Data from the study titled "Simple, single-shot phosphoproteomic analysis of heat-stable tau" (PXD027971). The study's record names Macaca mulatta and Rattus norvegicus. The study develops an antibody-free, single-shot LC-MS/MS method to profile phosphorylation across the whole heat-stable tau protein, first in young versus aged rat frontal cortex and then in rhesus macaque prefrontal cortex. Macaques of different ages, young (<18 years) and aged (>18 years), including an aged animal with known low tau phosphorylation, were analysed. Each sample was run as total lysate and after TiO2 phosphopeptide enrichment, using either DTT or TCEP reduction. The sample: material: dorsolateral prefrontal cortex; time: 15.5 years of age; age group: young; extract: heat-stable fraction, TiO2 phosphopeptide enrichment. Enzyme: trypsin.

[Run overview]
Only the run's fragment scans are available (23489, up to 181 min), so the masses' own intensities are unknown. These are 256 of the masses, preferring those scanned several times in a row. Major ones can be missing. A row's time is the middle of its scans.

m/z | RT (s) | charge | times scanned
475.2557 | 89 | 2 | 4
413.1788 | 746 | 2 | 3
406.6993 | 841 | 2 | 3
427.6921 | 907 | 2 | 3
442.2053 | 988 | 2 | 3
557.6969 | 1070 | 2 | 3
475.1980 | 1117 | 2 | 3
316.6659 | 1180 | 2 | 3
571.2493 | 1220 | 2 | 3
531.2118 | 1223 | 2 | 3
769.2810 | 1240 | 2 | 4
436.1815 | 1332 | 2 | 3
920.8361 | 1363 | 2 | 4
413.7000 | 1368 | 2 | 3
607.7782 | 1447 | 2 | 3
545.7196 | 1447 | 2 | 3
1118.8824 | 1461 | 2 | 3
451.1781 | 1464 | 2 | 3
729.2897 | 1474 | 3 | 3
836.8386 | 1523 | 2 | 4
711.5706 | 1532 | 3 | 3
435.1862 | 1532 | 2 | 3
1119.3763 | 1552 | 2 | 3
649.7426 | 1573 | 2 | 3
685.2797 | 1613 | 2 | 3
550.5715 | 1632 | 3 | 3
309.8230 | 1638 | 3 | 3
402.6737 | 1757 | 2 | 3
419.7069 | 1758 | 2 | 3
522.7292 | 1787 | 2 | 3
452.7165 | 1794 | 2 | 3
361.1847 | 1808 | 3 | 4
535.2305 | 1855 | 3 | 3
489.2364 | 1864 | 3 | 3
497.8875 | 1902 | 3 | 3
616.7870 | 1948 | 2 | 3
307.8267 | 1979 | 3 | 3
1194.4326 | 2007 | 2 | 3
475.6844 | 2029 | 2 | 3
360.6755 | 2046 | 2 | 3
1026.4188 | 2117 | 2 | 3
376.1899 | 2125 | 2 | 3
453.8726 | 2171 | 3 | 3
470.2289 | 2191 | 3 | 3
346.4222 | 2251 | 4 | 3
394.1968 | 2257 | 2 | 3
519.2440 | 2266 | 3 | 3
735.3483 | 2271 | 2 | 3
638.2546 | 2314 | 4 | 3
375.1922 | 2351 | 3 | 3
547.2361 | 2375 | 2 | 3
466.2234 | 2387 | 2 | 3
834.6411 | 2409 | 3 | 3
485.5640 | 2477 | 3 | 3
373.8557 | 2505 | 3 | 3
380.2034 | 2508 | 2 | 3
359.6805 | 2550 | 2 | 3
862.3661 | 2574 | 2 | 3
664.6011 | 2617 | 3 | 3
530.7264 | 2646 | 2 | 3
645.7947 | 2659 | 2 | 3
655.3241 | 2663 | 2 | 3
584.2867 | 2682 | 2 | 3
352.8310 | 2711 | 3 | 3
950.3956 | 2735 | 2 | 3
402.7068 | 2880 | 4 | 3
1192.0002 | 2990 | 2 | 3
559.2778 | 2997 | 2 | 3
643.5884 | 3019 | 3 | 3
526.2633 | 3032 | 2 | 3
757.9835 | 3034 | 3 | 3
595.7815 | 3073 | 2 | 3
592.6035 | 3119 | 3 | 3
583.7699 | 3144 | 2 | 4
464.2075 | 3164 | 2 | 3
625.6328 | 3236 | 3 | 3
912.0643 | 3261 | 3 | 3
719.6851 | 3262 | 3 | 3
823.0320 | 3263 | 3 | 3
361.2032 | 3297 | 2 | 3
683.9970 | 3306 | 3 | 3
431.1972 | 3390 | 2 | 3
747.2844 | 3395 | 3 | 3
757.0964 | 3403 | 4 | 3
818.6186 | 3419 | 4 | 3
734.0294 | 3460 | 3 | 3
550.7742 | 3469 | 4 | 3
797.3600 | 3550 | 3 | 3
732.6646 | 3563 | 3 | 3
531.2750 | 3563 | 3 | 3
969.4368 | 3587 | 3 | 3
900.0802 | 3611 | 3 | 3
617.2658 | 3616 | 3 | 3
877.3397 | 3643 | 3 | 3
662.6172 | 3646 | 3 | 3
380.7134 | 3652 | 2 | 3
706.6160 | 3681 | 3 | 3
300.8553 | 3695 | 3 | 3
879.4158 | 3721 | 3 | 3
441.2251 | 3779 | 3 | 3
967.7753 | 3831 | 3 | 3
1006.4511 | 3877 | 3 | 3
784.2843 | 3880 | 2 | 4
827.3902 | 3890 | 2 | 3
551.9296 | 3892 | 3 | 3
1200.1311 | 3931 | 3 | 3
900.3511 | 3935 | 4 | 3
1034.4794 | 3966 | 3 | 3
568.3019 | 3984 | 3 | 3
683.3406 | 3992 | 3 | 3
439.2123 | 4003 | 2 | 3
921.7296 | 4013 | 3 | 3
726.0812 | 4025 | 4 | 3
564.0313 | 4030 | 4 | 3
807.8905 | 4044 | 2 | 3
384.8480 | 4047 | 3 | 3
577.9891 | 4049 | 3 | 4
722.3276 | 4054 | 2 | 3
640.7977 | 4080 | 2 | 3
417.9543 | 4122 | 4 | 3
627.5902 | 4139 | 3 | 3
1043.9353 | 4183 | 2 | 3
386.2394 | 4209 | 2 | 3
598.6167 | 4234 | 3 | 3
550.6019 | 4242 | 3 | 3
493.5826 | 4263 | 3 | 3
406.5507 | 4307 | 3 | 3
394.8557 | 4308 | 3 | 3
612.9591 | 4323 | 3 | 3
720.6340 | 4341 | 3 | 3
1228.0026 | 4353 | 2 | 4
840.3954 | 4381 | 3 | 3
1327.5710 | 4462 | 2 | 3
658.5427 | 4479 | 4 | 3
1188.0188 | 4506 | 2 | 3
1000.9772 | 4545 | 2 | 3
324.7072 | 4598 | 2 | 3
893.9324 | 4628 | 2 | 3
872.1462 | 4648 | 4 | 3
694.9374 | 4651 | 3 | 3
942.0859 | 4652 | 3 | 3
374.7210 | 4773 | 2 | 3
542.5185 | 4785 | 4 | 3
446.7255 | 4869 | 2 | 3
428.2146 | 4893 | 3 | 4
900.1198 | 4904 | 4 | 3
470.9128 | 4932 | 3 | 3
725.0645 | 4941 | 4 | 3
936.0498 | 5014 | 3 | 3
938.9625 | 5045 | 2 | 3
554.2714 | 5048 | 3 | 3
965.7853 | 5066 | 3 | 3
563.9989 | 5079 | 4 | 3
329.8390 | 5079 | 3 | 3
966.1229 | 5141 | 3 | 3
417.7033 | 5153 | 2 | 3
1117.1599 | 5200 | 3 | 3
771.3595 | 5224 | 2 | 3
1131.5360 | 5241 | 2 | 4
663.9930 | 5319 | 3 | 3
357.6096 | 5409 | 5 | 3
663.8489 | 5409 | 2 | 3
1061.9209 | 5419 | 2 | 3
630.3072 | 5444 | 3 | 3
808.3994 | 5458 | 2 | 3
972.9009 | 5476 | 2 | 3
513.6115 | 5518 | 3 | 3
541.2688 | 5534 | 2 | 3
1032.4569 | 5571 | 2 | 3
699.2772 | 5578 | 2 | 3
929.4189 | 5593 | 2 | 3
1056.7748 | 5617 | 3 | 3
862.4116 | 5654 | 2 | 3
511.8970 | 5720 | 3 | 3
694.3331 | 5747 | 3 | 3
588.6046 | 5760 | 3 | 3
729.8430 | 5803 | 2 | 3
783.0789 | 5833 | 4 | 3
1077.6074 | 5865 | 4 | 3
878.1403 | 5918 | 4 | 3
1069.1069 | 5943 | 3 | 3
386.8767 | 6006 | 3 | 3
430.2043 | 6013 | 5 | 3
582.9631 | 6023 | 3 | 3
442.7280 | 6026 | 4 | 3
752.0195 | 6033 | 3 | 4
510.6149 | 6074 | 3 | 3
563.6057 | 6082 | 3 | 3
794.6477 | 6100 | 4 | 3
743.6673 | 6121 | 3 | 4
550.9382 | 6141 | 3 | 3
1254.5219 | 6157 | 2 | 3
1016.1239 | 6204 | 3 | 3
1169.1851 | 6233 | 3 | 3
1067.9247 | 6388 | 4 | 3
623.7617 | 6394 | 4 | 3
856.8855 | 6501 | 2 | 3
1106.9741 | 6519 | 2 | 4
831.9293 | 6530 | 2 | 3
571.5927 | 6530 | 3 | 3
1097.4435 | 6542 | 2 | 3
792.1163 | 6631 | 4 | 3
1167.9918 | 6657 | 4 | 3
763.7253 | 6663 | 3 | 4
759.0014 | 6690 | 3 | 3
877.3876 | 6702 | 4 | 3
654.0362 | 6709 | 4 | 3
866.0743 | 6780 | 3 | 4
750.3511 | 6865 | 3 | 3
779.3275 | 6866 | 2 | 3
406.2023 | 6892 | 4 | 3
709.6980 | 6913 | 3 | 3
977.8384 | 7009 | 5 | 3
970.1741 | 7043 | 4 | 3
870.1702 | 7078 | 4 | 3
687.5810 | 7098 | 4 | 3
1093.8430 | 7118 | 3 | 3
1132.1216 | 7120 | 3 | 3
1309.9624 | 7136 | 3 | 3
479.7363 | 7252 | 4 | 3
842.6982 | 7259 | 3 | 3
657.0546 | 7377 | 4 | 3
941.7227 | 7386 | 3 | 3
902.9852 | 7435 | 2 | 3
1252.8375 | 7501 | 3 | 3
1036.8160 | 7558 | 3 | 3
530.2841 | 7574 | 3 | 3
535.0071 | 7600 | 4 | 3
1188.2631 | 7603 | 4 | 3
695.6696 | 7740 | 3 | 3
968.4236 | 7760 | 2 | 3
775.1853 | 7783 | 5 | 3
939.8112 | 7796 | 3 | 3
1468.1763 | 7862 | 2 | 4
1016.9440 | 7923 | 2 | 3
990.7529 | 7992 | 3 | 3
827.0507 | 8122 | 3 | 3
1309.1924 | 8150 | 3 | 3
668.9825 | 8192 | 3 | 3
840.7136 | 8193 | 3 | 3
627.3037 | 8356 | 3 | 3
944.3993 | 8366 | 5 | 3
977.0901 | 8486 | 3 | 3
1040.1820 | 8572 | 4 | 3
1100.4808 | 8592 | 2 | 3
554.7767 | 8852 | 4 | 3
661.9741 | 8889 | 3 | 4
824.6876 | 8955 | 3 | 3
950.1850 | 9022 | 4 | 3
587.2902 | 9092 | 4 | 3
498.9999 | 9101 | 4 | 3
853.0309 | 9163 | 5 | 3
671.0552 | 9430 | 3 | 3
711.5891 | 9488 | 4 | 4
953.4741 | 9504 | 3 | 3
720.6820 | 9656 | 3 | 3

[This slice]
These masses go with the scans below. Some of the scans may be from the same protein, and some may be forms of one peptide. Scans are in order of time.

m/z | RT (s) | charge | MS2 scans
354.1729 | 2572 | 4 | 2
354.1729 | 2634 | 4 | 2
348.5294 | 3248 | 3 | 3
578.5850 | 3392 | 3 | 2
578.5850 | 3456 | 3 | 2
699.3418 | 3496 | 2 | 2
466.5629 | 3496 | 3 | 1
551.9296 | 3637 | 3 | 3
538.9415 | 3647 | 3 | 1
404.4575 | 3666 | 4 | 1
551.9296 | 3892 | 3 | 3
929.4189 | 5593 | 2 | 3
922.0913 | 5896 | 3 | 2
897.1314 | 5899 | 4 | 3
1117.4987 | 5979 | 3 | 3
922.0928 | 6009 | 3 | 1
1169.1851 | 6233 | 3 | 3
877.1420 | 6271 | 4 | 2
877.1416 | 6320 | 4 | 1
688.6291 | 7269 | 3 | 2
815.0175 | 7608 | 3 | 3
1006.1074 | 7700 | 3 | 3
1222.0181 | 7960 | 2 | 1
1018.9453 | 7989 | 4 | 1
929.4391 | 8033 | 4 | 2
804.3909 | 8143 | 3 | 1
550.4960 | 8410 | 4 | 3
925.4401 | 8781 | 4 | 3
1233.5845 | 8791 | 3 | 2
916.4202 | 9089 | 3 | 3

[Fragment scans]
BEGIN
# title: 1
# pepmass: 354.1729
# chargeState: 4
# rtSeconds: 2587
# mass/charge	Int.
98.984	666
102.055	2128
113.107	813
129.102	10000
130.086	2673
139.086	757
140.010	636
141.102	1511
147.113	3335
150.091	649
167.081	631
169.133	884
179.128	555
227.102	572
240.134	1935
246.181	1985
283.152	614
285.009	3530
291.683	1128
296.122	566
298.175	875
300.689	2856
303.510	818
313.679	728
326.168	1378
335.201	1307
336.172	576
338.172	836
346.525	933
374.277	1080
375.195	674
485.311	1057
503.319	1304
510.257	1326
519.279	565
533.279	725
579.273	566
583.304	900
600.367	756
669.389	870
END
Assigned peaks:
mz,ion
147.113,y1
246.181,y2
374.277,y3
503.319,y4
600.367,y5
300.689,y5^2
129.102,y1-H2O
130.086,y1-NH3
179.128,y3-NH3^2
485.311,y4-H2O
291.683,y5-H2O^2
669.389,y6-H3PO4
335.201,y6-H3PO4^2
326.168,b3-CH4SO
583.304,b5-CH4SO
338.172,prec-CH4SO^4
102.055,E immonium
First choice: M(ox)LEEKS(ph)PEKVK 99%
Protein: Microtubule associated protein 1A (EGK_17426, G7MX09)

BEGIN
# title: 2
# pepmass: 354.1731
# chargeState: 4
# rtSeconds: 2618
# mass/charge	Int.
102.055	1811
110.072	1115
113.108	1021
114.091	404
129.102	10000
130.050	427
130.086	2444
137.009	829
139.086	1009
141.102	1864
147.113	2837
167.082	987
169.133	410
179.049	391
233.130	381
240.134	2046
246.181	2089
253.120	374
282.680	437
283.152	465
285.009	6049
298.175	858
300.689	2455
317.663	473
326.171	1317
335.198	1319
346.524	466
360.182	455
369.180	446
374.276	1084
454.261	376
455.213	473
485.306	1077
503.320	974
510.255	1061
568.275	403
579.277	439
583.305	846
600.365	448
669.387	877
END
The same precursor as scan 1. Recurring here: that scan's y1, y2, y3, y4 and y5^2.
Assigned peaks:
mz,ion
147.113,y1
246.181,y2
374.276,y3
503.320,y4
300.689,y5^2
129.102,y1-H2O
130.086,y1-NH3
485.306,y4-H2O
669.387,y6-H3PO4
335.198,y6-H3PO4^2
568.275,y9-H2O^2
326.171,b3-CH4SO
455.213,b4-CH4SO
583.305,b5-CH4SO
233.130,a2
102.055,E immonium
First choice: M(ox)LEEKS(ph)PEKVK 99%
Protein: Microtubule associated protein 1A (EGK_17426, G7MX09)

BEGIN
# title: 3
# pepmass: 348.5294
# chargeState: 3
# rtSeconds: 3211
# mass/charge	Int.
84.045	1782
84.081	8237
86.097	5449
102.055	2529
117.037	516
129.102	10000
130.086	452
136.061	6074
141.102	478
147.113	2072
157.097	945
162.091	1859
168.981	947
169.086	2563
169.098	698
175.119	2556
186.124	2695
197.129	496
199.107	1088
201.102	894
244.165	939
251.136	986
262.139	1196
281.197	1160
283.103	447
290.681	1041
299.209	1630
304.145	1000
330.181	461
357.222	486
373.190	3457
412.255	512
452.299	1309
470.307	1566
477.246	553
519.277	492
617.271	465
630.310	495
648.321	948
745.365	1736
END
Assigned peaks:
mz,ion
147.113,y1
262.139,y2
519.277,y4
648.321,y5
745.365,y6
373.190,y6^2
186.124,b2
299.209,b3
129.102,y1-H2O
130.086,y1-NH3
251.136,y4-H2O^2
630.310,y5-H2O
169.098,b2-NH3
281.197,b3-H2O
141.102,b3-H2O^2
84.045,E-H2O immonium
84.081,K-NH3 immonium
86.097,L/I immonium
102.055,E immonium
First choice: GKIPEEKDK 99%
Protein: Microtubule associated protein 1A (EGK_17426, G7MX09)

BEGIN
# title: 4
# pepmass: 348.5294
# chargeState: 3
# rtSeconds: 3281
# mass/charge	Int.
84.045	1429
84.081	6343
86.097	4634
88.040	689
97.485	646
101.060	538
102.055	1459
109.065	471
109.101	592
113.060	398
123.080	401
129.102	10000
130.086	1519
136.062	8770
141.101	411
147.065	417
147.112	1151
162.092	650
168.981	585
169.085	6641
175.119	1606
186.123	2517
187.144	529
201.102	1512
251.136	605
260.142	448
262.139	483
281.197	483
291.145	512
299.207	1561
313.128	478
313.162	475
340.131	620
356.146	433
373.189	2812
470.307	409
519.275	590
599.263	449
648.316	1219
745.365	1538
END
The same precursor as scan 3. The peaks in common include scan 3's b2, b3, y1, y2, y4, y5, y6 and y6^2.
Assigned peaks:
mz,ion
147.112,y1
262.139,y2
519.275,y4
260.142,y4^2
648.316,y5
745.365,y6
373.189,y6^2
186.123,b2
299.207,b3
129.102,y1-H2O
130.086,y1-NH3
251.136,y4-H2O^2
281.197,b3-H2O
141.101,b3-H2O^2
356.146,int PEE
599.263,int PEEKD
84.045,E-H2O immonium
84.081,K-NH3 immonium
86.097,L/I immonium
88.040,D immonium
102.055,E immonium
First choice: GKIPEEKDK 99%
Protein: Microtubule associated protein 1A (EGK_17426, G7MX09)

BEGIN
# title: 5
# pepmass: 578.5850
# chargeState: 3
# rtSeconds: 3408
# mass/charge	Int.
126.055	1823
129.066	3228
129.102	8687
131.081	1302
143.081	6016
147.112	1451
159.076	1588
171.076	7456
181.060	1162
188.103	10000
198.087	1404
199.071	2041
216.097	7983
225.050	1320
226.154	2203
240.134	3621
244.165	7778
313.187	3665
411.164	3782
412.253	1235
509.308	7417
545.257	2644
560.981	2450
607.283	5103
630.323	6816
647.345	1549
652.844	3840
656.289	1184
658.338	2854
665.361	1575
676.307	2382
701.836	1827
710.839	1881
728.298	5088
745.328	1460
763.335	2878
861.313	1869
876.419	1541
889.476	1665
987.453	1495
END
Assigned peaks:
mz,ion
147.112,y1
244.165,y2
411.164,y3
607.283,y5
861.313,y7
216.097,b2
129.102,y1-H2O
226.154,y2-H2O
313.187,y3-H3PO4
412.253,y4-H3PO4
509.308,y5-H3PO4
676.307,y6-H3PO4
763.335,y7-H3PO4
876.419,y8-H3PO4
710.839,y13-H3PO4^2
198.087,b2-H2O
199.071,b2-NH3
745.328,b14-H3PO4^2
188.103,a2
131.081,int SA-CO
159.076,int SA
First choice: NTSAEKELSS(ph)PVS(ph)PK 90% / NTSAEKELS(ph)SPVS(ph)PK 10%
Protein: Microtubule associated protein 1A (EGK_17426, G7MX09)

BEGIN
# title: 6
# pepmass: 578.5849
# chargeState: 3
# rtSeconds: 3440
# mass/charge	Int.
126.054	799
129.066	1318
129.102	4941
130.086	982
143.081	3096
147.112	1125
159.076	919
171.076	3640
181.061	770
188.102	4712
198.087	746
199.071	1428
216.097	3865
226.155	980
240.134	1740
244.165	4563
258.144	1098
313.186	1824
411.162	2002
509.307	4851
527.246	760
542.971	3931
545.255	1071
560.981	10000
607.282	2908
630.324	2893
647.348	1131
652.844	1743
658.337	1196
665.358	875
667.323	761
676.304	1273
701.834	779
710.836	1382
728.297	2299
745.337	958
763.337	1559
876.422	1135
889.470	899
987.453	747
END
The same precursor as scan 5. The peaks in common include scan 5's b2, y1, y2, y3 and y5.
Assigned peaks:
mz,ion
147.112,y1
244.165,y2
411.162,y3
607.282,y5
216.097,b2
129.102,y1-H2O
130.086,y1-NH3
226.155,y2-H2O
313.186,y3-H3PO4
509.307,y5-H3PO4
676.304,y6-H3PO4
763.337,y7-H3PO4
876.422,y8-H3PO4
667.323,y12-H3PO4^2
710.836,y13-H3PO4^2
198.087,b2-H2O
199.071,b2-NH3
188.102,a2
159.076,int SA
240.134,int EK-H2O
258.144,int EK
First choice: NTSAEKELSS(ph)PVS(ph)PK 85% / NTSAEKELS(ph)SPVS(ph)PK 10%
Protein: Microtubule associated protein 1A (EGK_17426, G7MX09)

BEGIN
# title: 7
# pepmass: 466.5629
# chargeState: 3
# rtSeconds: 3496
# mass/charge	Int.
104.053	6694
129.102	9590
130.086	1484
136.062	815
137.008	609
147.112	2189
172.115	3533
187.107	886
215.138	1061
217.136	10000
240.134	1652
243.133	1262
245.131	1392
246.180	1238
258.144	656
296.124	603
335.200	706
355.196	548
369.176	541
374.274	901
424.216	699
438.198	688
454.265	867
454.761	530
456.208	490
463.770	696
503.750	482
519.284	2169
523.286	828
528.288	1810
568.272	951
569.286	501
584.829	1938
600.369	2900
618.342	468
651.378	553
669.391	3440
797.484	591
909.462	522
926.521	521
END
Against scan 1, the neutral mass is about 16.00 Da lighter. Recurring here: that scan's y1, y2, y3 and y5.
Assigned peaks:
mz,ion
147.112,y1
246.180,y2
374.274,y3
600.369,y5
245.131,b2
129.102,y1-H2O
130.086,y1-NH3
669.391,y6-H3PO4
335.200,y6-H3PO4^2
797.484,y7-H3PO4
926.521,y8-H3PO4
463.770,y8-H3PO4^2
503.750,y8-H2O^2
528.288,y9-H3PO4^2
568.272,y9-H2O^2
584.829,y10-H3PO4^2
217.136,a2
215.138,int LE-CO
240.134,int EK-H2O
243.133,int LE
258.144,int EK
355.196,int PEK
454.265,int PEKV
104.053,M immonium
First choice: MLEEKS(ph)PEKVK 99%
Protein: Microtubule associated protein 1A (EGK_17426, G7MX09)

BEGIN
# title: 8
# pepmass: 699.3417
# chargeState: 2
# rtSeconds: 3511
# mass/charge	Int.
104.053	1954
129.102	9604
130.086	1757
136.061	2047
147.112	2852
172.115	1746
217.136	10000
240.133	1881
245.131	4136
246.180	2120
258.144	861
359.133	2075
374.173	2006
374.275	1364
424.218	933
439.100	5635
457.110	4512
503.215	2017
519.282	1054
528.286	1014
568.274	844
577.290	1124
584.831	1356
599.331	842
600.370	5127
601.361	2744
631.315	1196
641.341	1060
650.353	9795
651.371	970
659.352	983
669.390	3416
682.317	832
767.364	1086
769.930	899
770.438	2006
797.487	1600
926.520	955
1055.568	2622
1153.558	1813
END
Same neutral mass as scan 7, at another charge and at about the same time. Recurring here: scan 7's b2, y1, y2, y3 and y5.
Assigned peaks:
mz,ion
147.112,y1
246.180,y2
374.275,y3
600.370,y5
767.364,y6
245.131,b2
374.173,b3
503.215,b4
631.315,b5
129.102,y1-H2O
130.086,y1-NH3
669.390,y6-H3PO4
797.487,y7-H3PO4
926.520,y8-H3PO4
1055.568,y9-H3PO4
528.286,y9-H3PO4^2
568.274,y9-H2O^2
584.831,y10-H3PO4^2
217.136,a2
650.353,prec-H3PO4^2
240.133,int EK-H2O
258.144,int EK
104.053,M immonium
First choice: MLEEKS(ph)PEKVK 99%
Protein: Microtubule associated protein 1A (EGK_17426, G7MX09)

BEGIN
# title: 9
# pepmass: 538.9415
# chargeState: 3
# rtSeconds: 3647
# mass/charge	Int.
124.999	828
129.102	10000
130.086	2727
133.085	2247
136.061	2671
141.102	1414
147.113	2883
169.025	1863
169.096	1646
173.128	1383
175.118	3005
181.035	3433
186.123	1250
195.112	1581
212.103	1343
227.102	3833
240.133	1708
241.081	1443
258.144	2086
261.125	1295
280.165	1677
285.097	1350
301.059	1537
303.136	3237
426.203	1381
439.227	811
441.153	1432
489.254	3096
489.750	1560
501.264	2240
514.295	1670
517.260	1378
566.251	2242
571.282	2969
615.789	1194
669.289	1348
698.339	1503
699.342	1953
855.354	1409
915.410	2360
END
Assigned peaks:
mz,ion
147.113,y1
501.264,y4
571.282,b5
699.342,b6
915.410,b8
129.102,y1-H2O
130.086,y1-NH3
258.144,y2-NH3
First choice: GRDLEQTDKAPEQK 90%
Protein: Microtubule associated protein 1A (EGK_17426, G7MX09)

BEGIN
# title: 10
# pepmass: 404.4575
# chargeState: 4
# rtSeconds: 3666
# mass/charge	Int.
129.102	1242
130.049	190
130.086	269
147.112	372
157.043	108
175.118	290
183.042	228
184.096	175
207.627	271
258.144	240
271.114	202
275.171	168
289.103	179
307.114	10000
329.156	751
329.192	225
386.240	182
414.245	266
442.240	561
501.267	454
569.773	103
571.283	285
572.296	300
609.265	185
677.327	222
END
The same neutral mass as scan 9, at another charge and at about the same time. Shared peaks include scan 9's b5, y1 and y4.
Assigned peaks:
mz,ion
147.112,y1
275.171,y2
501.267,y4
572.296,y5
329.156,b3
442.240,b4
571.283,b5
129.102,y1-H2O
130.086,y1-NH3
258.144,y2-NH3
414.245,a4
First choice: GRDLEQTDKAPEQK 99%
Protein: Microtubule associated protein 1A (EGK_17426, G7MX09)

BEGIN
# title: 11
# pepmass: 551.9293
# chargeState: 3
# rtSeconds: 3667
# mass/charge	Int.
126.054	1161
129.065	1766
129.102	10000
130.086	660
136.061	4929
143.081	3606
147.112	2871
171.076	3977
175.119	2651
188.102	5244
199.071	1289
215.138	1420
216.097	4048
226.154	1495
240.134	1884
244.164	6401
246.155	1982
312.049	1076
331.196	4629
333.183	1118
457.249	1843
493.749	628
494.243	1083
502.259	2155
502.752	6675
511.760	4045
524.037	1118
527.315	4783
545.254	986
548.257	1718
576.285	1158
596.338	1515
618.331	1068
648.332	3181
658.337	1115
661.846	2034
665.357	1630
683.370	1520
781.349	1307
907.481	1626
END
Compared with scan 6, this peptide measures about 79.97 Da lighter. The peaks in common include that scan's b2, y1 and y2. Moved by the same mass: that scan's y3 to 331.196, y5 to 527.315.
Assigned peaks:
mz,ion
147.112,y1
244.164,y2
331.196,y3
527.315,y5
781.349,y7
576.285,y10^2
216.097,b2
129.102,y1-H2O
130.086,y1-NH3
226.154,y2-H2O
596.338,y6-H3PO4
683.370,y7-H3PO4
199.071,b2-NH3
188.102,a2
First choice: NTSAEKELSS(ph)PVSPK 85% / NTSAEKELS(ph)SPVSPK 15%
Protein: Microtubule associated protein 1A (EGK_17426, G7MX09)

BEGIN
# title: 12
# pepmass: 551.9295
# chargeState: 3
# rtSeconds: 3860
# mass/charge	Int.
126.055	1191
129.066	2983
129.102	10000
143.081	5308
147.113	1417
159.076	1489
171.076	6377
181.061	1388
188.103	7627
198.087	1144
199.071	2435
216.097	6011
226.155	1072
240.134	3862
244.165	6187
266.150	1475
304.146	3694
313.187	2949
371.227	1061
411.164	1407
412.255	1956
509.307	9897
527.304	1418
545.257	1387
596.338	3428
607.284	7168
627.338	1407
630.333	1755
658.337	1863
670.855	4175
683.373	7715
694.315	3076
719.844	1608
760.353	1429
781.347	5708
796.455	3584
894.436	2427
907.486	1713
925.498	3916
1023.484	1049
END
The same precursor as scan 11, but 3 min later. A modification may sit on another residue here, which would move the fragments between the two sites. The peaks in common include scan 11's b2, y1, y2 and y7.
Assigned peaks:
mz,ion
147.113,y1
244.165,y2
411.164,y3
607.284,y5
304.146,y5^2
694.315,y6
781.347,y7
894.436,y8
1023.484,y9
719.844,y13^2
216.097,b2
760.353,b7
129.102,y1-H2O
226.155,y2-H2O
313.187,y3-H3PO4
412.255,y4-H3PO4
509.307,y5-H3PO4
596.338,y6-H3PO4
683.373,y7-H3PO4
796.455,y8-H3PO4
925.498,y9-H3PO4
527.304,y10-H3PO4^2
627.338,y12-H3PO4^2
670.855,y13-H3PO4^2
198.087,b2-H2O
199.071,b2-NH3
188.103,a2
159.076,int SA
371.227,int KEL
First choice: NTSAEKELSSPVS(ph)PK 99%
Protein: Microtubule associated protein 1A (EGK_17426, G7MX09)

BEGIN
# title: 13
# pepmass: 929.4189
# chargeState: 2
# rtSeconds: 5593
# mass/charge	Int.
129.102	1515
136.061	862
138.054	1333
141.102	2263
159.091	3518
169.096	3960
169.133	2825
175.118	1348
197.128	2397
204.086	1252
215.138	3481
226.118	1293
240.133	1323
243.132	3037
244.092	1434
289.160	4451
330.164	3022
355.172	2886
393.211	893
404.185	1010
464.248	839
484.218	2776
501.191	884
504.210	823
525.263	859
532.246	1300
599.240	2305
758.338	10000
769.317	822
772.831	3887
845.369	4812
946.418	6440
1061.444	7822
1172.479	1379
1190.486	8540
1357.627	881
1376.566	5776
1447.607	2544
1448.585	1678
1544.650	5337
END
Assigned peaks:
mz,ion
175.118,y1
289.160,y2
404.185,y3
532.246,y4
758.338,y6
845.369,y7
946.418,y8
1061.444,y9
1190.486,y10
1376.566,y11
1447.607,y12
1544.650,y13
772.831,y13^2
243.132,b2
1172.479,y10-H2O
393.211,b4-H2O
464.248,b5-H2O
215.138,a2
141.102,int AP-CO
169.096,int AP
240.133,int APA
244.092,int QD
355.172,int PAW
484.218,int PAWE
599.240,int PAWED
159.091,W immonium
First choice: ELAPAWEDTSPEQDNR 99%
Protein: Microtubule associated protein 1A (EGK_17426, G7MX09)

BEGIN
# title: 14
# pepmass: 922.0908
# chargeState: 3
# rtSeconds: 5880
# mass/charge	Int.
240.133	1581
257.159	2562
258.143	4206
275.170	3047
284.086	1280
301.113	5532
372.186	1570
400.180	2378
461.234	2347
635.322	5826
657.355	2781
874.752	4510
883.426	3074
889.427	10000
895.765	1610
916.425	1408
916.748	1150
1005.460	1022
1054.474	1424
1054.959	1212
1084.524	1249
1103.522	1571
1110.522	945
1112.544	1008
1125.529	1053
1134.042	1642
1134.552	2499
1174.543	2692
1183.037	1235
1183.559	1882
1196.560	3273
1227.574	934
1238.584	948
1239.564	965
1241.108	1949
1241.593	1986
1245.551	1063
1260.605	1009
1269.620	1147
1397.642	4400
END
Assigned peaks:
mz,ion
275.170,y2
461.234,y4
657.355,y6
635.322,y11^2
1183.037,y19^2
301.113,b3
400.180,b4
1227.574,b10
1245.551,b21^2
257.159,y2-H2O
258.143,y2-NH3
1084.524,y18-H3PO4^2
1134.042,y19-H3PO4^2
1241.108,y21-H3PO4^2
284.086,b3-NH3
1397.642,b12-H3PO4
1005.460,b17-H3PO4^2
1103.522,b19-H3PO4^2
1196.560,b21-H3PO4^2
372.186,a4
889.427,prec-H3PO4^3
1134.552,y19-H3PO4^2 M+1
First choice: GQDVVQEWRETS(ph)PTREEPVGEQK 75% / GQDVVQEWRET(ph)SPTREEPVGEQK 10%
Protein: Microtubule associated protein 1A (EGK_17426, G7MX09)

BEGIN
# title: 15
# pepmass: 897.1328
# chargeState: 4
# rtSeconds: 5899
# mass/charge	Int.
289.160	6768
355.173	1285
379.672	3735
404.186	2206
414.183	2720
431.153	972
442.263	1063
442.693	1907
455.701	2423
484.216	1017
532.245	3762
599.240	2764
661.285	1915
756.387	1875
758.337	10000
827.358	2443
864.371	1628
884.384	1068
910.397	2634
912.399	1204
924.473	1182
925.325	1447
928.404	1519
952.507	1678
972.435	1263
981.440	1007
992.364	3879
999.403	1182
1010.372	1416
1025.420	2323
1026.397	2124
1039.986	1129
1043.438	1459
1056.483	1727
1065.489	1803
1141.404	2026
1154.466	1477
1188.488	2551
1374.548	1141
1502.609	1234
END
Compared with scan 13, this peptide measures about 1727.68 Da heavier. The peaks in common include scan 13's y2, y3, y4 and y6.
Assigned peaks:
mz,ion
289.160,y2
404.186,y3
532.245,y4
661.285,y5
758.337,y6
379.672,y6^2
925.325,y7
1141.404,y9
1010.372,b8
981.440,b17^2
1065.489,b19^2
827.358,y7-H3PO4
414.183,y7-H3PO4^2
928.404,y8-H3PO4
1043.438,y9-H3PO4
912.399,b8-H3PO4
992.364,b8-H2O
1188.488,b10-H2O
1374.548,b12-H2O
1502.609,b13-H2O
972.435,b17-H2O^2
1056.483,b19-H2O^2
355.173,int PAW
431.153,int WED
442.263,int KELA
484.216,int PAWE
599.240,int PAWED
First choice: ETS(ph)PTREEPVGEQKELAPAWEDTS(ph)PEQDNR 70% / ET(ph)SPTREEPVGEQKELAPAWEDTS(ph)PEQDNR 10% / ETSPT(ph)REEPVGEQKELAPAWEDTS(ph)PEQDNR 10%
Protein: Microtubule associated protein 1A (EGK_17426, G7MX09)

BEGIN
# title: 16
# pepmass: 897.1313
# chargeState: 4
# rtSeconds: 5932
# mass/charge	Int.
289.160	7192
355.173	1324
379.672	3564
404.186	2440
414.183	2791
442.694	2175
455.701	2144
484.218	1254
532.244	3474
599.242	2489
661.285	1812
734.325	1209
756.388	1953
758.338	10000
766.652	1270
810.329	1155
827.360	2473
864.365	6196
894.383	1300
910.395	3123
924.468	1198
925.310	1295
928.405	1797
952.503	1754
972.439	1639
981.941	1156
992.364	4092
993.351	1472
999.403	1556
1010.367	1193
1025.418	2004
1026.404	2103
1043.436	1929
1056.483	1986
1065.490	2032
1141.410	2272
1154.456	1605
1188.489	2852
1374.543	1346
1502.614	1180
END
Against scan 13, the neutral mass is about 1727.67 Da heavier. Shared peaks include scan 13's y2, y3, y4 and y6.
Assigned peaks:
mz,ion
289.160,y2
404.186,y3
532.244,y4
661.285,y5
758.338,y6
379.672,y6^2
1141.410,y9
1010.367,b8
1065.490,b19^2
827.360,y7-H3PO4
414.183,y7-H3PO4^2
928.405,y8-H3PO4
1043.436,y9-H3PO4
992.364,b8-H2O
993.351,b8-NH3
1188.489,b10-H2O
1374.543,b12-H2O
1502.614,b13-H2O
972.439,b17-H2O^2
1056.483,b19-H2O^2
355.173,int PAW
484.218,int PAWE
599.242,int PAWED
First choice: ETS(ph)PTREEPVGEQKELAPAWEDTS(ph)PEQDNR 70% / ET(ph)SPTREEPVGEQKELAPAWEDTS(ph)PEQDNR 10% / ETSPT(ph)REEPVGEQKELAPAWEDTS(ph)PEQDNR 10%
Protein: Microtubule associated protein 1A (EGK_17426, G7MX09)

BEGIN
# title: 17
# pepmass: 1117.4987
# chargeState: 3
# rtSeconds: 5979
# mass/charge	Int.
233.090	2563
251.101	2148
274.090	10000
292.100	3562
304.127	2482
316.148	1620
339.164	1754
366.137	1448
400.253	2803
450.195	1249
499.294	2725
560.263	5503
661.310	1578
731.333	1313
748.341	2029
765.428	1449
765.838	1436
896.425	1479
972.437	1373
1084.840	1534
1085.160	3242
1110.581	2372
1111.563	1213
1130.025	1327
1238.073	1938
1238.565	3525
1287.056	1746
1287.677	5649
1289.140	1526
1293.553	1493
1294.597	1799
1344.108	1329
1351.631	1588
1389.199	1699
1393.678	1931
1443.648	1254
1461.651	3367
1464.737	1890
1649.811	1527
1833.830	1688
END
Assigned peaks:
mz,ion
560.263,y6
661.310,y7
748.341,y8
972.437,y10
1287.056,y24^2
251.101,b2
450.195,b4
1443.648,y15-H3PO4
765.838,y16-H3PO4^2
1130.025,y22-H3PO4^2
1238.073,y24-H3PO4^2
1294.597,y25-H3PO4^2
1351.631,y26-H3PO4^2
233.090,b2-H2O
304.127,b3-H2O
896.425,b16-H2O^2
1293.553,b23-NH3^2
1084.840,prec-H3PO4^3
316.148,int SLD
1238.565,y24-H3PO4^2 M+1
First choice: YSAQTNITDESLDRKSPAS(ph)SFSHSTPSGN(deam)GK 40%
Protein: Microtubule associated protein 1A (EGK_17426, G7MX09), if the peptide is right

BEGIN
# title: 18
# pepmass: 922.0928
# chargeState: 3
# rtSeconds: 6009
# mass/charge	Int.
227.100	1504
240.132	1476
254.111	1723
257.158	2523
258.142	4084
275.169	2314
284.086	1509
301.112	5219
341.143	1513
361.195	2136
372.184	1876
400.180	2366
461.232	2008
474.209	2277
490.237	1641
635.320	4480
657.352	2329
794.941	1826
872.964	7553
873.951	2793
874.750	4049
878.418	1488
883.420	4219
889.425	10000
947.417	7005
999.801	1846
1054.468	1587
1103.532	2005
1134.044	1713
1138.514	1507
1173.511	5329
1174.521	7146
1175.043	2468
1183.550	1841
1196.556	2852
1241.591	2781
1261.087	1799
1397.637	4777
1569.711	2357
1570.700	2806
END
Assigned peaks:
mz,ion
275.169,y2
461.232,y4
657.352,y6
635.320,y11^2
301.112,b3
400.180,b4
257.158,y2-H2O
258.142,y2-NH3
1134.044,y19-H3PO4^2
1174.521,y19-NH3^2
284.086,b3-NH3
1397.637,b12-H3PO4
1196.556,b21-H3PO4^2
372.184,a4
889.425,prec-H3PO4^3
227.100,int EP
First choice: GQDVVQEWRETS(ph)PTREEPVGEQK 70% / GQDVVQEWRET(ph)SPTREEPVGEQK 20%
Protein: Microtubule associated protein 1A (EGK_17426, G7MX09)

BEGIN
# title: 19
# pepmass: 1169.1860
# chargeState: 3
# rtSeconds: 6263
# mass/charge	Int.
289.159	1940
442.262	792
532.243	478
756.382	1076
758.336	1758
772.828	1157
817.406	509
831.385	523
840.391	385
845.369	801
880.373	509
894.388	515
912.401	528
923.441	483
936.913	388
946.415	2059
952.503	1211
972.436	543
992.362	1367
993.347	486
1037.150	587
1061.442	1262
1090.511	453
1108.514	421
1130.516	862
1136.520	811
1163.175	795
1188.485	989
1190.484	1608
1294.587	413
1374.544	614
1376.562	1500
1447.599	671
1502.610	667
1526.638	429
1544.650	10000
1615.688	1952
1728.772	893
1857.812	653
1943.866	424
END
Relative to scan 13, this peptide measures about 1647.71 Da heavier. Recurring here: scan 13's y7, y8, y9, y10, y11, y12, y13 and y13^2.
Assigned peaks:
mz,ion
289.159,y2
532.243,y4
758.336,y6
845.369,y7
946.415,y8
1061.442,y9
1190.484,y10
1376.562,y11
1447.599,y12
1544.650,y13
772.828,y13^2
1615.688,y14
1728.772,y15
1857.812,y16
1526.638,y13-H2O
912.401,b8-H3PO4
992.362,b8-H2O
993.347,b8-NH3
1108.514,b10-H3PO4
1188.485,b10-H2O
1294.587,b12-H3PO4
1374.544,b12-H2O
1502.610,b13-H2O
840.391,b15-H3PO4^2
880.373,b15-H2O^2
936.913,b16-H2O^2
1943.866,b17-H2O
972.436,b17-H2O^2
1136.520,prec-H3PO4^3
1163.175,prec-H2O^3
442.262,int KELA
First choice: ETS(ph)PTREEPVGEQKELAPAWEDTSPEQDNR 75% / ET(ph)SPTREEPVGEQKELAPAWEDTSPEQDNR 15% / ETSPT(ph)REEPVGEQKELAPAWEDTSPEQDNR 10%
Protein: Microtubule associated protein 1A (EGK_17426, G7MX09)

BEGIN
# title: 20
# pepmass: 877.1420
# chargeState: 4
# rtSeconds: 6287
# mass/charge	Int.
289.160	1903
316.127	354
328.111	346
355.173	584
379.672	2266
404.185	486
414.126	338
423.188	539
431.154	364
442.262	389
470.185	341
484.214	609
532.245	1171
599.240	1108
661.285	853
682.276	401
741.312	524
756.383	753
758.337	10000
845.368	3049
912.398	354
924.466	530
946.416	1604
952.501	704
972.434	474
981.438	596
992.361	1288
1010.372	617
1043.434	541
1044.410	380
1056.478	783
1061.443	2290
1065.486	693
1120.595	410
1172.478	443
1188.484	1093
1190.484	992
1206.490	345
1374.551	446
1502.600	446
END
Relative to scan 13, the neutral mass is about 1647.72 Da heavier. The peaks in common include scan 13's y2, y3, y4, y6, y7, y8, y9 and y10.
Assigned peaks:
mz,ion
289.160,y2
404.185,y3
532.245,y4
661.285,y5
758.337,y6
379.672,y6^2
845.368,y7
423.188,y7^2
946.416,y8
1061.443,y9
1190.484,y10
1010.372,b8
1206.490,b10
981.438,b17^2
1065.486,b19^2
741.312,y6-NH3
1043.434,y9-H2O
1044.410,y9-NH3
1172.478,y10-H2O
912.398,b8-H3PO4
992.361,b8-H2O
1188.484,b10-H2O
1374.551,b12-H2O
1502.600,b13-H2O
972.434,b17-H2O^2
1056.478,b19-H2O^2
316.127,int WE
355.173,int PAW
431.154,int WED
442.262,int KELA
470.185,int PEQD
484.214,int PAWE
599.240,int PAWED
First choice: ETS(ph)PTREEPVGEQKELAPAWEDTSPEQDNR 70% / ET(ph)SPTREEPVGEQKELAPAWEDTSPEQDNR 10% / ETSPT(ph)REEPVGEQKELAPAWEDTSPEQDNR 10%
Protein: Microtubule associated protein 1A (EGK_17426, G7MX09)

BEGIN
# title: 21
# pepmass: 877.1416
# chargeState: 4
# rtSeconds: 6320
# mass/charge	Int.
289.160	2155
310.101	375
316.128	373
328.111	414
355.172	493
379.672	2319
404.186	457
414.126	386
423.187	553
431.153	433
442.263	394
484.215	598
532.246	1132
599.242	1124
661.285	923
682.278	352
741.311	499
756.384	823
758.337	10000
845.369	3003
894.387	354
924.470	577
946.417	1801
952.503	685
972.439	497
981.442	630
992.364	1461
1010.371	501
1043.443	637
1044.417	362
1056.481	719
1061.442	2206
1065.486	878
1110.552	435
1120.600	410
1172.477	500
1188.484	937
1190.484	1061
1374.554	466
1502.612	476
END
Against scan 13, this peptide measures about 1647.71 Da heavier. Recurring here: that scan's y2, y3, y4, y6, y7, y8, y9 and y10.
Assigned peaks:
mz,ion
289.160,y2
404.186,y3
532.246,y4
661.285,y5
758.337,y6
379.672,y6^2
845.369,y7
423.187,y7^2
946.417,y8
1061.442,y9
1190.484,y10
1010.371,b8
981.442,b17^2
1065.486,b19^2
741.311,y6-NH3
1044.417,y9-NH3
1172.477,y10-H2O
992.364,b8-H2O
1188.484,b10-H2O
1374.554,b12-H2O
1502.612,b13-H2O
972.439,b17-H2O^2
1056.481,b19-H2O^2
316.128,int WE
355.172,int PAW
431.153,int WED
442.263,int KELA
484.215,int PAWE
599.242,int PAWED
First choice: ETS(ph)PTREEPVGEQKELAPAWEDTSPEQDNR 70% / ET(ph)SPTREEPVGEQKELAPAWEDTSPEQDNR 10% / ETSPT(ph)REEPVGEQKELAPAWEDTSPEQDNR 10%
Protein: Microtubule associated protein 1A (EGK_17426, G7MX09)

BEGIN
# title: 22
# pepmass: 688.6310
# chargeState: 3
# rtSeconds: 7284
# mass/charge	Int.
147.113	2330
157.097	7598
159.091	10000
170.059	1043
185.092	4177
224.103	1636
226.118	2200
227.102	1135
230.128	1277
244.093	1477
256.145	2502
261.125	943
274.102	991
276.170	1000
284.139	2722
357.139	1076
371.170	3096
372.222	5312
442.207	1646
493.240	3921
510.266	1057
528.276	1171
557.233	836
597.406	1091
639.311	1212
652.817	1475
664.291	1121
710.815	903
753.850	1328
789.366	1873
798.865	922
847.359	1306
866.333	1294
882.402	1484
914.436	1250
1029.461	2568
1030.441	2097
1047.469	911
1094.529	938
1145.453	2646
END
Assigned peaks:
mz,ion
147.113,y1
372.222,y3
1145.453,y9
710.815,y11^2
847.359,y14^2
185.092,b2
371.170,b3
442.207,b4
528.276,y5-H3PO4
866.333,y7-NH3
1047.469,y9-H3PO4
157.097,a2
226.118,int PQ
256.145,int PW-CO
274.102,int ASD
276.170,int FK
284.139,int PW
557.233,int PWASD
159.091,W immonium
First choice: SPWASDFKDFQESS(ph)PQK 65% / SPWASDFKDFQES(ph)SPQK 30%
Protein: Microtubule associated protein 1A (EGK_17426, G7MX09)

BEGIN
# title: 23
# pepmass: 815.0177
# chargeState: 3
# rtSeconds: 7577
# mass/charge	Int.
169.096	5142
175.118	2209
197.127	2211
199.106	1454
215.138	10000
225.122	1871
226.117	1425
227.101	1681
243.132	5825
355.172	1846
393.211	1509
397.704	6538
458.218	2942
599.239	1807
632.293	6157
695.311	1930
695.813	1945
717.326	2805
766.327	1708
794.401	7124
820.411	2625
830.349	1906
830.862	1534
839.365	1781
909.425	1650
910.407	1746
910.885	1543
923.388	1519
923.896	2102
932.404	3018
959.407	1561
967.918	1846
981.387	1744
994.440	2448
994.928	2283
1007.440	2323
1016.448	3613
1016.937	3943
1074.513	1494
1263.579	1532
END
Assigned peaks:
mz,ion
175.118,y1
794.401,y5
397.704,y5^2
909.425,y6
1263.579,y9
632.293,y9^2
981.387,y14^2
243.132,b2
717.326,y11-H3PO4^2
839.365,y13-H3PO4^2
932.404,y14-H3PO4^2
967.918,y15-H3PO4^2
1016.448,y16-H3PO4^2
225.122,b2-H2O
393.211,b4-H2O
215.138,a2
169.096,int AP
199.106,int PE-CO
227.101,int PE
355.172,int PAW
599.239,int PAWED
First choice: ELAPAWEDTS(ph)PEQDNRYWR 90% / ELAPAWEDT(ph)SPEQDNRYWR 10%
Protein: Microtubule associated protein 1A (EGK_17426, G7MX09)

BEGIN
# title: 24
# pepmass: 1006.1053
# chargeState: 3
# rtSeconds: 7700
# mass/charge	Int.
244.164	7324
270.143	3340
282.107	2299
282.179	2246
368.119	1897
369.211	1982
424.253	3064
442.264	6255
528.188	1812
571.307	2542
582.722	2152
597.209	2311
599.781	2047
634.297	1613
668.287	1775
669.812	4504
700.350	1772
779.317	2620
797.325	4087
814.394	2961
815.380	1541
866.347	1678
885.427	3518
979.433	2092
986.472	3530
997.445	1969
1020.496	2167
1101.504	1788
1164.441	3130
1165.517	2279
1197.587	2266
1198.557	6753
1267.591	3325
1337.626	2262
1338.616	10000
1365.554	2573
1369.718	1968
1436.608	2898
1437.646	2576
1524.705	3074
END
Assigned peaks:
mz,ion
244.164,y2
442.264,y4
571.307,y5
700.350,y6
814.394,y7
885.427,y8
986.472,y9
1101.504,y10
1198.557,y11
599.781,y11^2
368.119,b3
424.253,y4-H2O
1267.591,y12-H2O
634.297,y12-H2O^2
1338.616,y13-H2O
669.812,y13-H2O^2
1524.705,y15-H3PO4
270.143,b3-H3PO4
668.287,b7-H3PO4
797.325,b8-H3PO4
997.445,b10-H3PO4
1164.441,b11-H2O
528.188,int PDDAE
First choice: S(ph)LSPDDAESLSVLS(ph)VASPDTANQ(deam)EPTPK 70% / S(ph)LSPDDAESLSVLS(ph)VASPDTAN(deam)QEPTPK 15%
Protein: Microtubule associated protein 1A (EGK_17426, G7MX09)

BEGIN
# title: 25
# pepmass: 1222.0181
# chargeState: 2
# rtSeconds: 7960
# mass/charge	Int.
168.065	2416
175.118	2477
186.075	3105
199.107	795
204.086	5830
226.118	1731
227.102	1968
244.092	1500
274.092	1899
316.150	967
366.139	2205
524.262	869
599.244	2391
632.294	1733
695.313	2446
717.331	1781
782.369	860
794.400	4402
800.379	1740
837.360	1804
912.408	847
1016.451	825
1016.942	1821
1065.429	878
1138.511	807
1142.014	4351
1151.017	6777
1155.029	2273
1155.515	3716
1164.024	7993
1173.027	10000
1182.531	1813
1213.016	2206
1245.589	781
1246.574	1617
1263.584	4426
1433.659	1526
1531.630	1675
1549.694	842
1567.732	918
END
Same neutral mass as scan 23, at another charge, but 6 min later. The peaks in common include that scan's y1, y5, y9 and y9^2.
Assigned peaks:
mz,ion
175.118,y1
524.262,y3
794.400,y5
1263.584,y9
632.294,y9^2
1531.630,y11
1065.429,y16^2
912.408,b8
1433.659,y11-H3PO4
717.331,y11-H3PO4^2
1016.451,y16-H3PO4^2
1173.027,prec-H3PO4^2
1213.016,prec-H2O^2
599.244,int PAWED
First choice: ELAPAWEDTS(ph)PEQDNRYWR 90%
Protein: Microtubule associated protein 1A (EGK_17426, G7MX09)

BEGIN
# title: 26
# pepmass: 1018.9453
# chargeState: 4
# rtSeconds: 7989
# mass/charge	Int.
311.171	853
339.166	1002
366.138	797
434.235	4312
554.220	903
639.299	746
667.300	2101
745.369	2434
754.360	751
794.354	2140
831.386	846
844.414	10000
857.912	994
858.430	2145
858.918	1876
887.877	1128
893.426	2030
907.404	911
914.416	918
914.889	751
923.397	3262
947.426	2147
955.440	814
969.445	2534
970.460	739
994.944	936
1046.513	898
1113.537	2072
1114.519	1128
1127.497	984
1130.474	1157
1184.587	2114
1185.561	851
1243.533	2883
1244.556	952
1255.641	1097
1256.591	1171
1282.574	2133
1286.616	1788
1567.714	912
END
Assigned peaks:
mz,ion
434.235,y4
844.414,y8
1282.574,y12
794.354,y15^2
907.404,y17^2
1114.519,y21^2
1185.561,y23^2
554.220,b5
667.300,b6
887.877,b16^2
923.397,b17^2
1130.474,b21^2
1243.533,b23^2
1113.537,y11-H3PO4
1184.587,y12-H3PO4
1255.641,y13-H3PO4
745.369,y15-H3PO4^2
858.430,y17-H3PO4^2
914.889,b17-NH3^2
First choice: EETGHLMQAEDTSHHAAPMSVPEPHAATVS(ph)PPTDGTTR 60% / EETGHLMQAEDTSHHAAPMSVPEPHAAT(ph)VSPPTDGTTR 30%
Protein: Microtubule associated protein 1A (EGK_17426, G7MX09)

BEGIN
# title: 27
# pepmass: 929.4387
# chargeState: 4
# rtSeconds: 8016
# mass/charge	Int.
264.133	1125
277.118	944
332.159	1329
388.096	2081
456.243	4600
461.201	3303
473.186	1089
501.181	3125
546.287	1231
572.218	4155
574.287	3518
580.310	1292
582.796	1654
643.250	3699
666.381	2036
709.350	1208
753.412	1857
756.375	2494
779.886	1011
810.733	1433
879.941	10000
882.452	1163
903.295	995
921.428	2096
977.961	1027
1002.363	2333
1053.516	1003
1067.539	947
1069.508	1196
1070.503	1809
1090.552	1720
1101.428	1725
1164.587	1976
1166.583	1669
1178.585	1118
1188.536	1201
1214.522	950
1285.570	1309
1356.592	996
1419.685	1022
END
Assigned peaks:
mz,ion
456.243,y4
666.381,y6
753.412,y7
882.452,y8
1067.539,y10
1164.587,y11
582.796,y11^2
1166.583,y22^2
332.159,b3
461.201,b4
574.287,b5
1188.536,b11-H3PO4
1285.570,b12-H3PO4
546.287,a5
First choice: SPFEIIS(ph)PPAS(ph)PPEM(ox)VGQRVPSAPGQESPIPDPK 90%
Protein: Microtubule associated protein 1A (EGK_17426, G7MX09)

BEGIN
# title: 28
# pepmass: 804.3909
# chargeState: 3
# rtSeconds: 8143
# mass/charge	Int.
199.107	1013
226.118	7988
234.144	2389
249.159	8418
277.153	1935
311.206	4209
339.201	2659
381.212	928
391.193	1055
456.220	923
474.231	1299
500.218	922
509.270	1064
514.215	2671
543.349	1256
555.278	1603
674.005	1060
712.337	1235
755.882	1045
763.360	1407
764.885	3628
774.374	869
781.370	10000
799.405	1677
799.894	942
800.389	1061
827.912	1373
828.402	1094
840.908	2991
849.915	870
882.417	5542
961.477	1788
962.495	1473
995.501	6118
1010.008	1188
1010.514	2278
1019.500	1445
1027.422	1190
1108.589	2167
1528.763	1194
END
Assigned peaks:
mz,ion
234.144,y2
381.212,y3
555.278,y5
781.370,y7
391.193,y7^2
882.417,y8
995.501,y9
1108.589,y10
1528.763,y14
764.885,y14^2
712.337,y20^3
277.153,b2
763.360,y7-H2O
755.882,y14-H2O^2
849.915,y16-H3PO4^2
249.159,a2
199.107,int TP
226.118,int PGA
339.201,int LPGA
First choice: YLPGAITS(ph)PGEHILTPESSFSK 95%
Protein: Microtubule associated protein 1A (EGK_17426, G7MX09)

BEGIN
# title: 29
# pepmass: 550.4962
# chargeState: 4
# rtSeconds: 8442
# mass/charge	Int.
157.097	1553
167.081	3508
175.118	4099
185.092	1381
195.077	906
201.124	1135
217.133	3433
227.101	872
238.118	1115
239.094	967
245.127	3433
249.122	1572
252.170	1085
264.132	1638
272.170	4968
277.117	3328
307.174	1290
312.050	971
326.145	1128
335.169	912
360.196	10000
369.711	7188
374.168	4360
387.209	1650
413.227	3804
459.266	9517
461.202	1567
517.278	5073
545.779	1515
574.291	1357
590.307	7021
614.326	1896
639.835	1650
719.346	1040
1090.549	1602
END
Assigned peaks:
mz,ion
175.118,y1
360.196,y3
459.266,y4
590.307,y5
719.346,y6
185.092,b2
461.202,b4
574.291,b5
167.081,b2-H2O
157.097,a2
217.133,int PF-CO
227.101,int PE
245.127,int PF
249.122,int FE-CO
277.117,int FE
374.168,int PFE
First choice: SPFEIIS(ph)PPAS(ph)PPEMVGQR 90%
Protein: Microtubule associated protein 1A (EGK_17426, G7MX09)

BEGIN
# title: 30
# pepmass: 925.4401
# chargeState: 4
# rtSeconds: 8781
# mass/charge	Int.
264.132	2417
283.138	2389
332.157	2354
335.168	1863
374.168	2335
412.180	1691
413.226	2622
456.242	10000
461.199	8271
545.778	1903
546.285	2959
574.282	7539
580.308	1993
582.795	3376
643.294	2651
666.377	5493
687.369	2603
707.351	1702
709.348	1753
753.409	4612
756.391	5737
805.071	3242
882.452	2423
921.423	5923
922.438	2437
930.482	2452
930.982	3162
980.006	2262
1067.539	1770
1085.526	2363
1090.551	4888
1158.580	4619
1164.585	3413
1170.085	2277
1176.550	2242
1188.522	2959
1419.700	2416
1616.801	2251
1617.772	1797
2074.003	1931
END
Against scan 27, the neutral mass is about 15.99 Da lighter. The peaks in common include that scan's b5, y4, y6, y7, y8, y10, y11 and y11^2. Shifted by that mass, divided by the ion's charge: scan 27's y22^2 to 1158.580.
Assigned peaks:
mz,ion
456.242,y4
666.377,y6
753.409,y7
882.452,y8
1067.539,y10
1164.585,y11
582.795,y11^2
1419.700,y14
930.482,y18^2
980.006,y19^2
1158.580,y22^2
805.071,y23^3
332.157,b3
461.199,b4
574.282,b5
687.369,b6
756.391,b7-H3PO4
1188.522,b11-H3PO4
546.285,a5
283.138,int PGQ
374.168,int PFE
412.180,int PGQE
930.982,y18^2 M+1
First choice: SPFEIIS(ph)PPAS(ph)PPEMVGQRVPSAPGQESPIPDPK 90%
Protein: Microtubule associated protein 1A (EGK_17426, G7MX09)

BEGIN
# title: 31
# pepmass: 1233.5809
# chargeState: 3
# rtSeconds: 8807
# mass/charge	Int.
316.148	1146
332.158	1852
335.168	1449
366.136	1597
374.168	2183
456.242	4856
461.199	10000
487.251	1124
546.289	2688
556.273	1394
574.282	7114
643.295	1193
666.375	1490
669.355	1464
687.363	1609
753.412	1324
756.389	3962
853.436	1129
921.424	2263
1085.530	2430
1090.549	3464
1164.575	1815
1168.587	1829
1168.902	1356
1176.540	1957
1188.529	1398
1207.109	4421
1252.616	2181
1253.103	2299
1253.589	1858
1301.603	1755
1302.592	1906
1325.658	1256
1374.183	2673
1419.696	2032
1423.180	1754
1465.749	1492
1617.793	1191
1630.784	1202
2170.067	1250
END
The same neutral mass as scan 30, in a different charge state and at about the same time. The peaks in common include scan 30's b4, b5, b6, y4, y6, y7, y11 and y14.
Assigned peaks:
mz,ion
456.242,y4
666.375,y6
753.412,y7
1164.575,y11
1419.696,y14
1207.109,y23^2
1423.180,y27^2
332.158,b3
461.199,b4
574.282,b5
687.363,b6
1325.658,y26-H3PO4^2
1374.183,y27-H3PO4^2
556.273,b5-H2O
669.355,b6-H2O
756.389,b7-H3PO4
853.436,b8-H3PO4
1188.529,b11-H3PO4
546.289,a5
374.168,int PFE
487.251,int PFEI
First choice: SPFEIIS(ph)PPAS(ph)PPEMVGQRVPSAPGQESPIPDPK 90%
Protein: Microtubule associated protein 1A (EGK_17426, G7MX09)

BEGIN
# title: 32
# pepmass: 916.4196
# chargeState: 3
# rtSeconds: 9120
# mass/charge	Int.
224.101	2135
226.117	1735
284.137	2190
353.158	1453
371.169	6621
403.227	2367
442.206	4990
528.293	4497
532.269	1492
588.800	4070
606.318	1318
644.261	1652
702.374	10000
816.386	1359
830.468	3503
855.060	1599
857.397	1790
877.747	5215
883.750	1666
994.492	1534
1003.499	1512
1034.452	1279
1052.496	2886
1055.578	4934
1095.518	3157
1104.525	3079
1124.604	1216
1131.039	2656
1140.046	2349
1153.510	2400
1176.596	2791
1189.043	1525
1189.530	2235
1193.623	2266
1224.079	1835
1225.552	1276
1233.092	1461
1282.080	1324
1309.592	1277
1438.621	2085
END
Assigned peaks:
mz,ion
403.227,y3
532.269,y4
702.374,y6
830.468,y7
1055.578,y9
528.293,y9^2
857.397,y14^2
1052.496,y17^2
1153.510,y19^2
1189.043,y20^2
1282.080,y21^2
371.169,b3
442.206,b4
644.261,b6
1034.452,b9
1438.621,b12
1124.604,y10-H3PO4
606.318,y11-H3PO4^2
1003.499,y17-H3PO4^2
1104.525,y19-H3PO4^2
1140.046,y20-H3PO4^2
1233.092,y21-H3PO4^2
353.158,b3-H2O
883.750,prec-H3PO4^3
226.117,int PQ
284.137,int PW
First choice: SPWASDFKDFQESS(ph)PQKGLEVER 95%
Protein: Microtubule associated protein 1A (EGK_17426, G7MX09)

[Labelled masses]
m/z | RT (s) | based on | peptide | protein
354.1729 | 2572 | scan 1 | M(ox)LEEKS(ph)PEKVK | Microtubule associated protein 1A (G7MX09)
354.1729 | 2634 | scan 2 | M(ox)LEEKS(ph)PEKVK | Microtubule associated protein 1A (G7MX09)
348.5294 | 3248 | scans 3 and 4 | GKIPEEKDK | Microtubule associated protein 1A (G7MX09)
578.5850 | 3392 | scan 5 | NTSAEKELSS(ph)PVS(ph)PK (site uncertain) | Microtubule associated protein 1A (G7MX09)
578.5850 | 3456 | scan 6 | NTSAEKELSS(ph)PVS(ph)PK (site uncertain) | Microtubule associated protein 1A (G7MX09)
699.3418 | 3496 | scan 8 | MLEEKS(ph)PEKVK | Microtubule associated protein 1A (G7MX09)
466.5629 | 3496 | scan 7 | MLEEKS(ph)PEKVK | Microtubule associated protein 1A (G7MX09)
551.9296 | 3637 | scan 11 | NTSAEKELSS(ph)PVSPK (site uncertain) | Microtubule associated protein 1A (G7MX09)
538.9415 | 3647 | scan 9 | GRDLEQTDKAPEQK | Microtubule associated protein 1A (G7MX09)
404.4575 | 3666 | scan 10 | GRDLEQTDKAPEQK | Microtubule associated protein 1A (G7MX09)
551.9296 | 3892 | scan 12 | NTSAEKELSSPVS(ph)PK | Microtubule associated protein 1A (G7MX09)
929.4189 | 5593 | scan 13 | ELAPAWEDTSPEQDNR | Microtubule associated protein 1A (G7MX09)
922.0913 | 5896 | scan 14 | GQDVVQEWRETS(ph)PTREEPVGEQK (site uncertain) | Microtubule associated protein 1A (G7MX09)
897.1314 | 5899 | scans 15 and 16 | ETS(ph)PTREEPVGEQKELAPAWEDTS(ph)PEQDNR (site uncertain) | Microtubule associated protein 1A (G7MX09)
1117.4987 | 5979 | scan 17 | YSAQTNITDESLDRKSPAS(ph)SFSHSTPSGN(deam)GK (only a guess) | Microtubule associated protein 1A (G7MX09), if the peptide is right
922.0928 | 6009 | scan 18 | GQDVVQEWRETS(ph)PTREEPVGEQK (site uncertain) | Microtubule associated protein 1A (G7MX09)
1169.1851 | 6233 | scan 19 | ETS(ph)PTREEPVGEQKELAPAWEDTSPEQDNR (site uncertain) | Microtubule associated protein 1A (G7MX09)
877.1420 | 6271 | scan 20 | ETS(ph)PTREEPVGEQKELAPAWEDTSPEQDNR (site uncertain) | Microtubule associated protein 1A (G7MX09)
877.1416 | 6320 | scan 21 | ETS(ph)PTREEPVGEQKELAPAWEDTSPEQDNR (site uncertain) | Microtubule associated protein 1A (G7MX09)
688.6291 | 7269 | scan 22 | SPWASDFKDFQESS(ph)PQK (site uncertain) | Microtubule associated protein 1A (G7MX09)
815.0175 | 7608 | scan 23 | ELAPAWEDTS(ph)PEQDNRYWR (site uncertain) | Microtubule associated protein 1A (G7MX09)
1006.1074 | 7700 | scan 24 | S(ph)LSPDDAESLSVLS(ph)VASPDTANQ(deam)EPTPK (uncertain) | Microtubule associated protein 1A (G7MX09)
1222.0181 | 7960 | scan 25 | ELAPAWEDTS(ph)PEQDNRYWR | Microtubule associated protein 1A (G7MX09)
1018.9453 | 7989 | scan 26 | EETGHLMQAEDTSHHAAPMSVPEPHAATVS(ph)PPTDGTTR (site uncertain) | Microtubule associated protein 1A (G7MX09)
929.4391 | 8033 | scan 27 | SPFEIIS(ph)PPAS(ph)PPEM(ox)VGQRVPSAPGQESPIPDPK | Microtubule associated protein 1A (G7MX09)
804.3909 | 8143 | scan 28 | YLPGAITS(ph)PGEHILTPESSFSK | Microtubule associated protein 1A (G7MX09)
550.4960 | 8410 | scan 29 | SPFEIIS(ph)PPAS(ph)PPEMVGQR | Microtubule associated protein 1A (G7MX09)
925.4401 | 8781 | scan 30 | SPFEIIS(ph)PPAS(ph)PPEMVGQRVPSAPGQESPIPDPK | Microtubule associated protein 1A (G7MX09)
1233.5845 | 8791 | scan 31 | SPFEIIS(ph)PPAS(ph)PPEMVGQRVPSAPGQESPIPDPK | Microtubule associated protein 1A (G7MX09)
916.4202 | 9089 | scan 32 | SPWASDFKDFQESS(ph)PQKGLEVER | Microtubule associated protein 1A (G7MX09)

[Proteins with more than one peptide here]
- Scans 1, 2, 3, 4, 5, 6, 7, 8, 9, 10, 11, 12, 13, 14, 15, 16, 18, 19, 20, 21, 22, 23, 24, 25, 26, 27, 28, 29, 30, 31 and 32: 15 peptides of Microtubule associated protein 1A (EGK_17426, G7MX09). These scans cover residues 1382-1409, 1473-1510, 1542-1563, 1686-1694, 1801-1814, 1876-1886, 1924-1965, 2030-2052, 2072-2105 and 2291-2305 of its 2992 residues. Scan 17 may belong here too.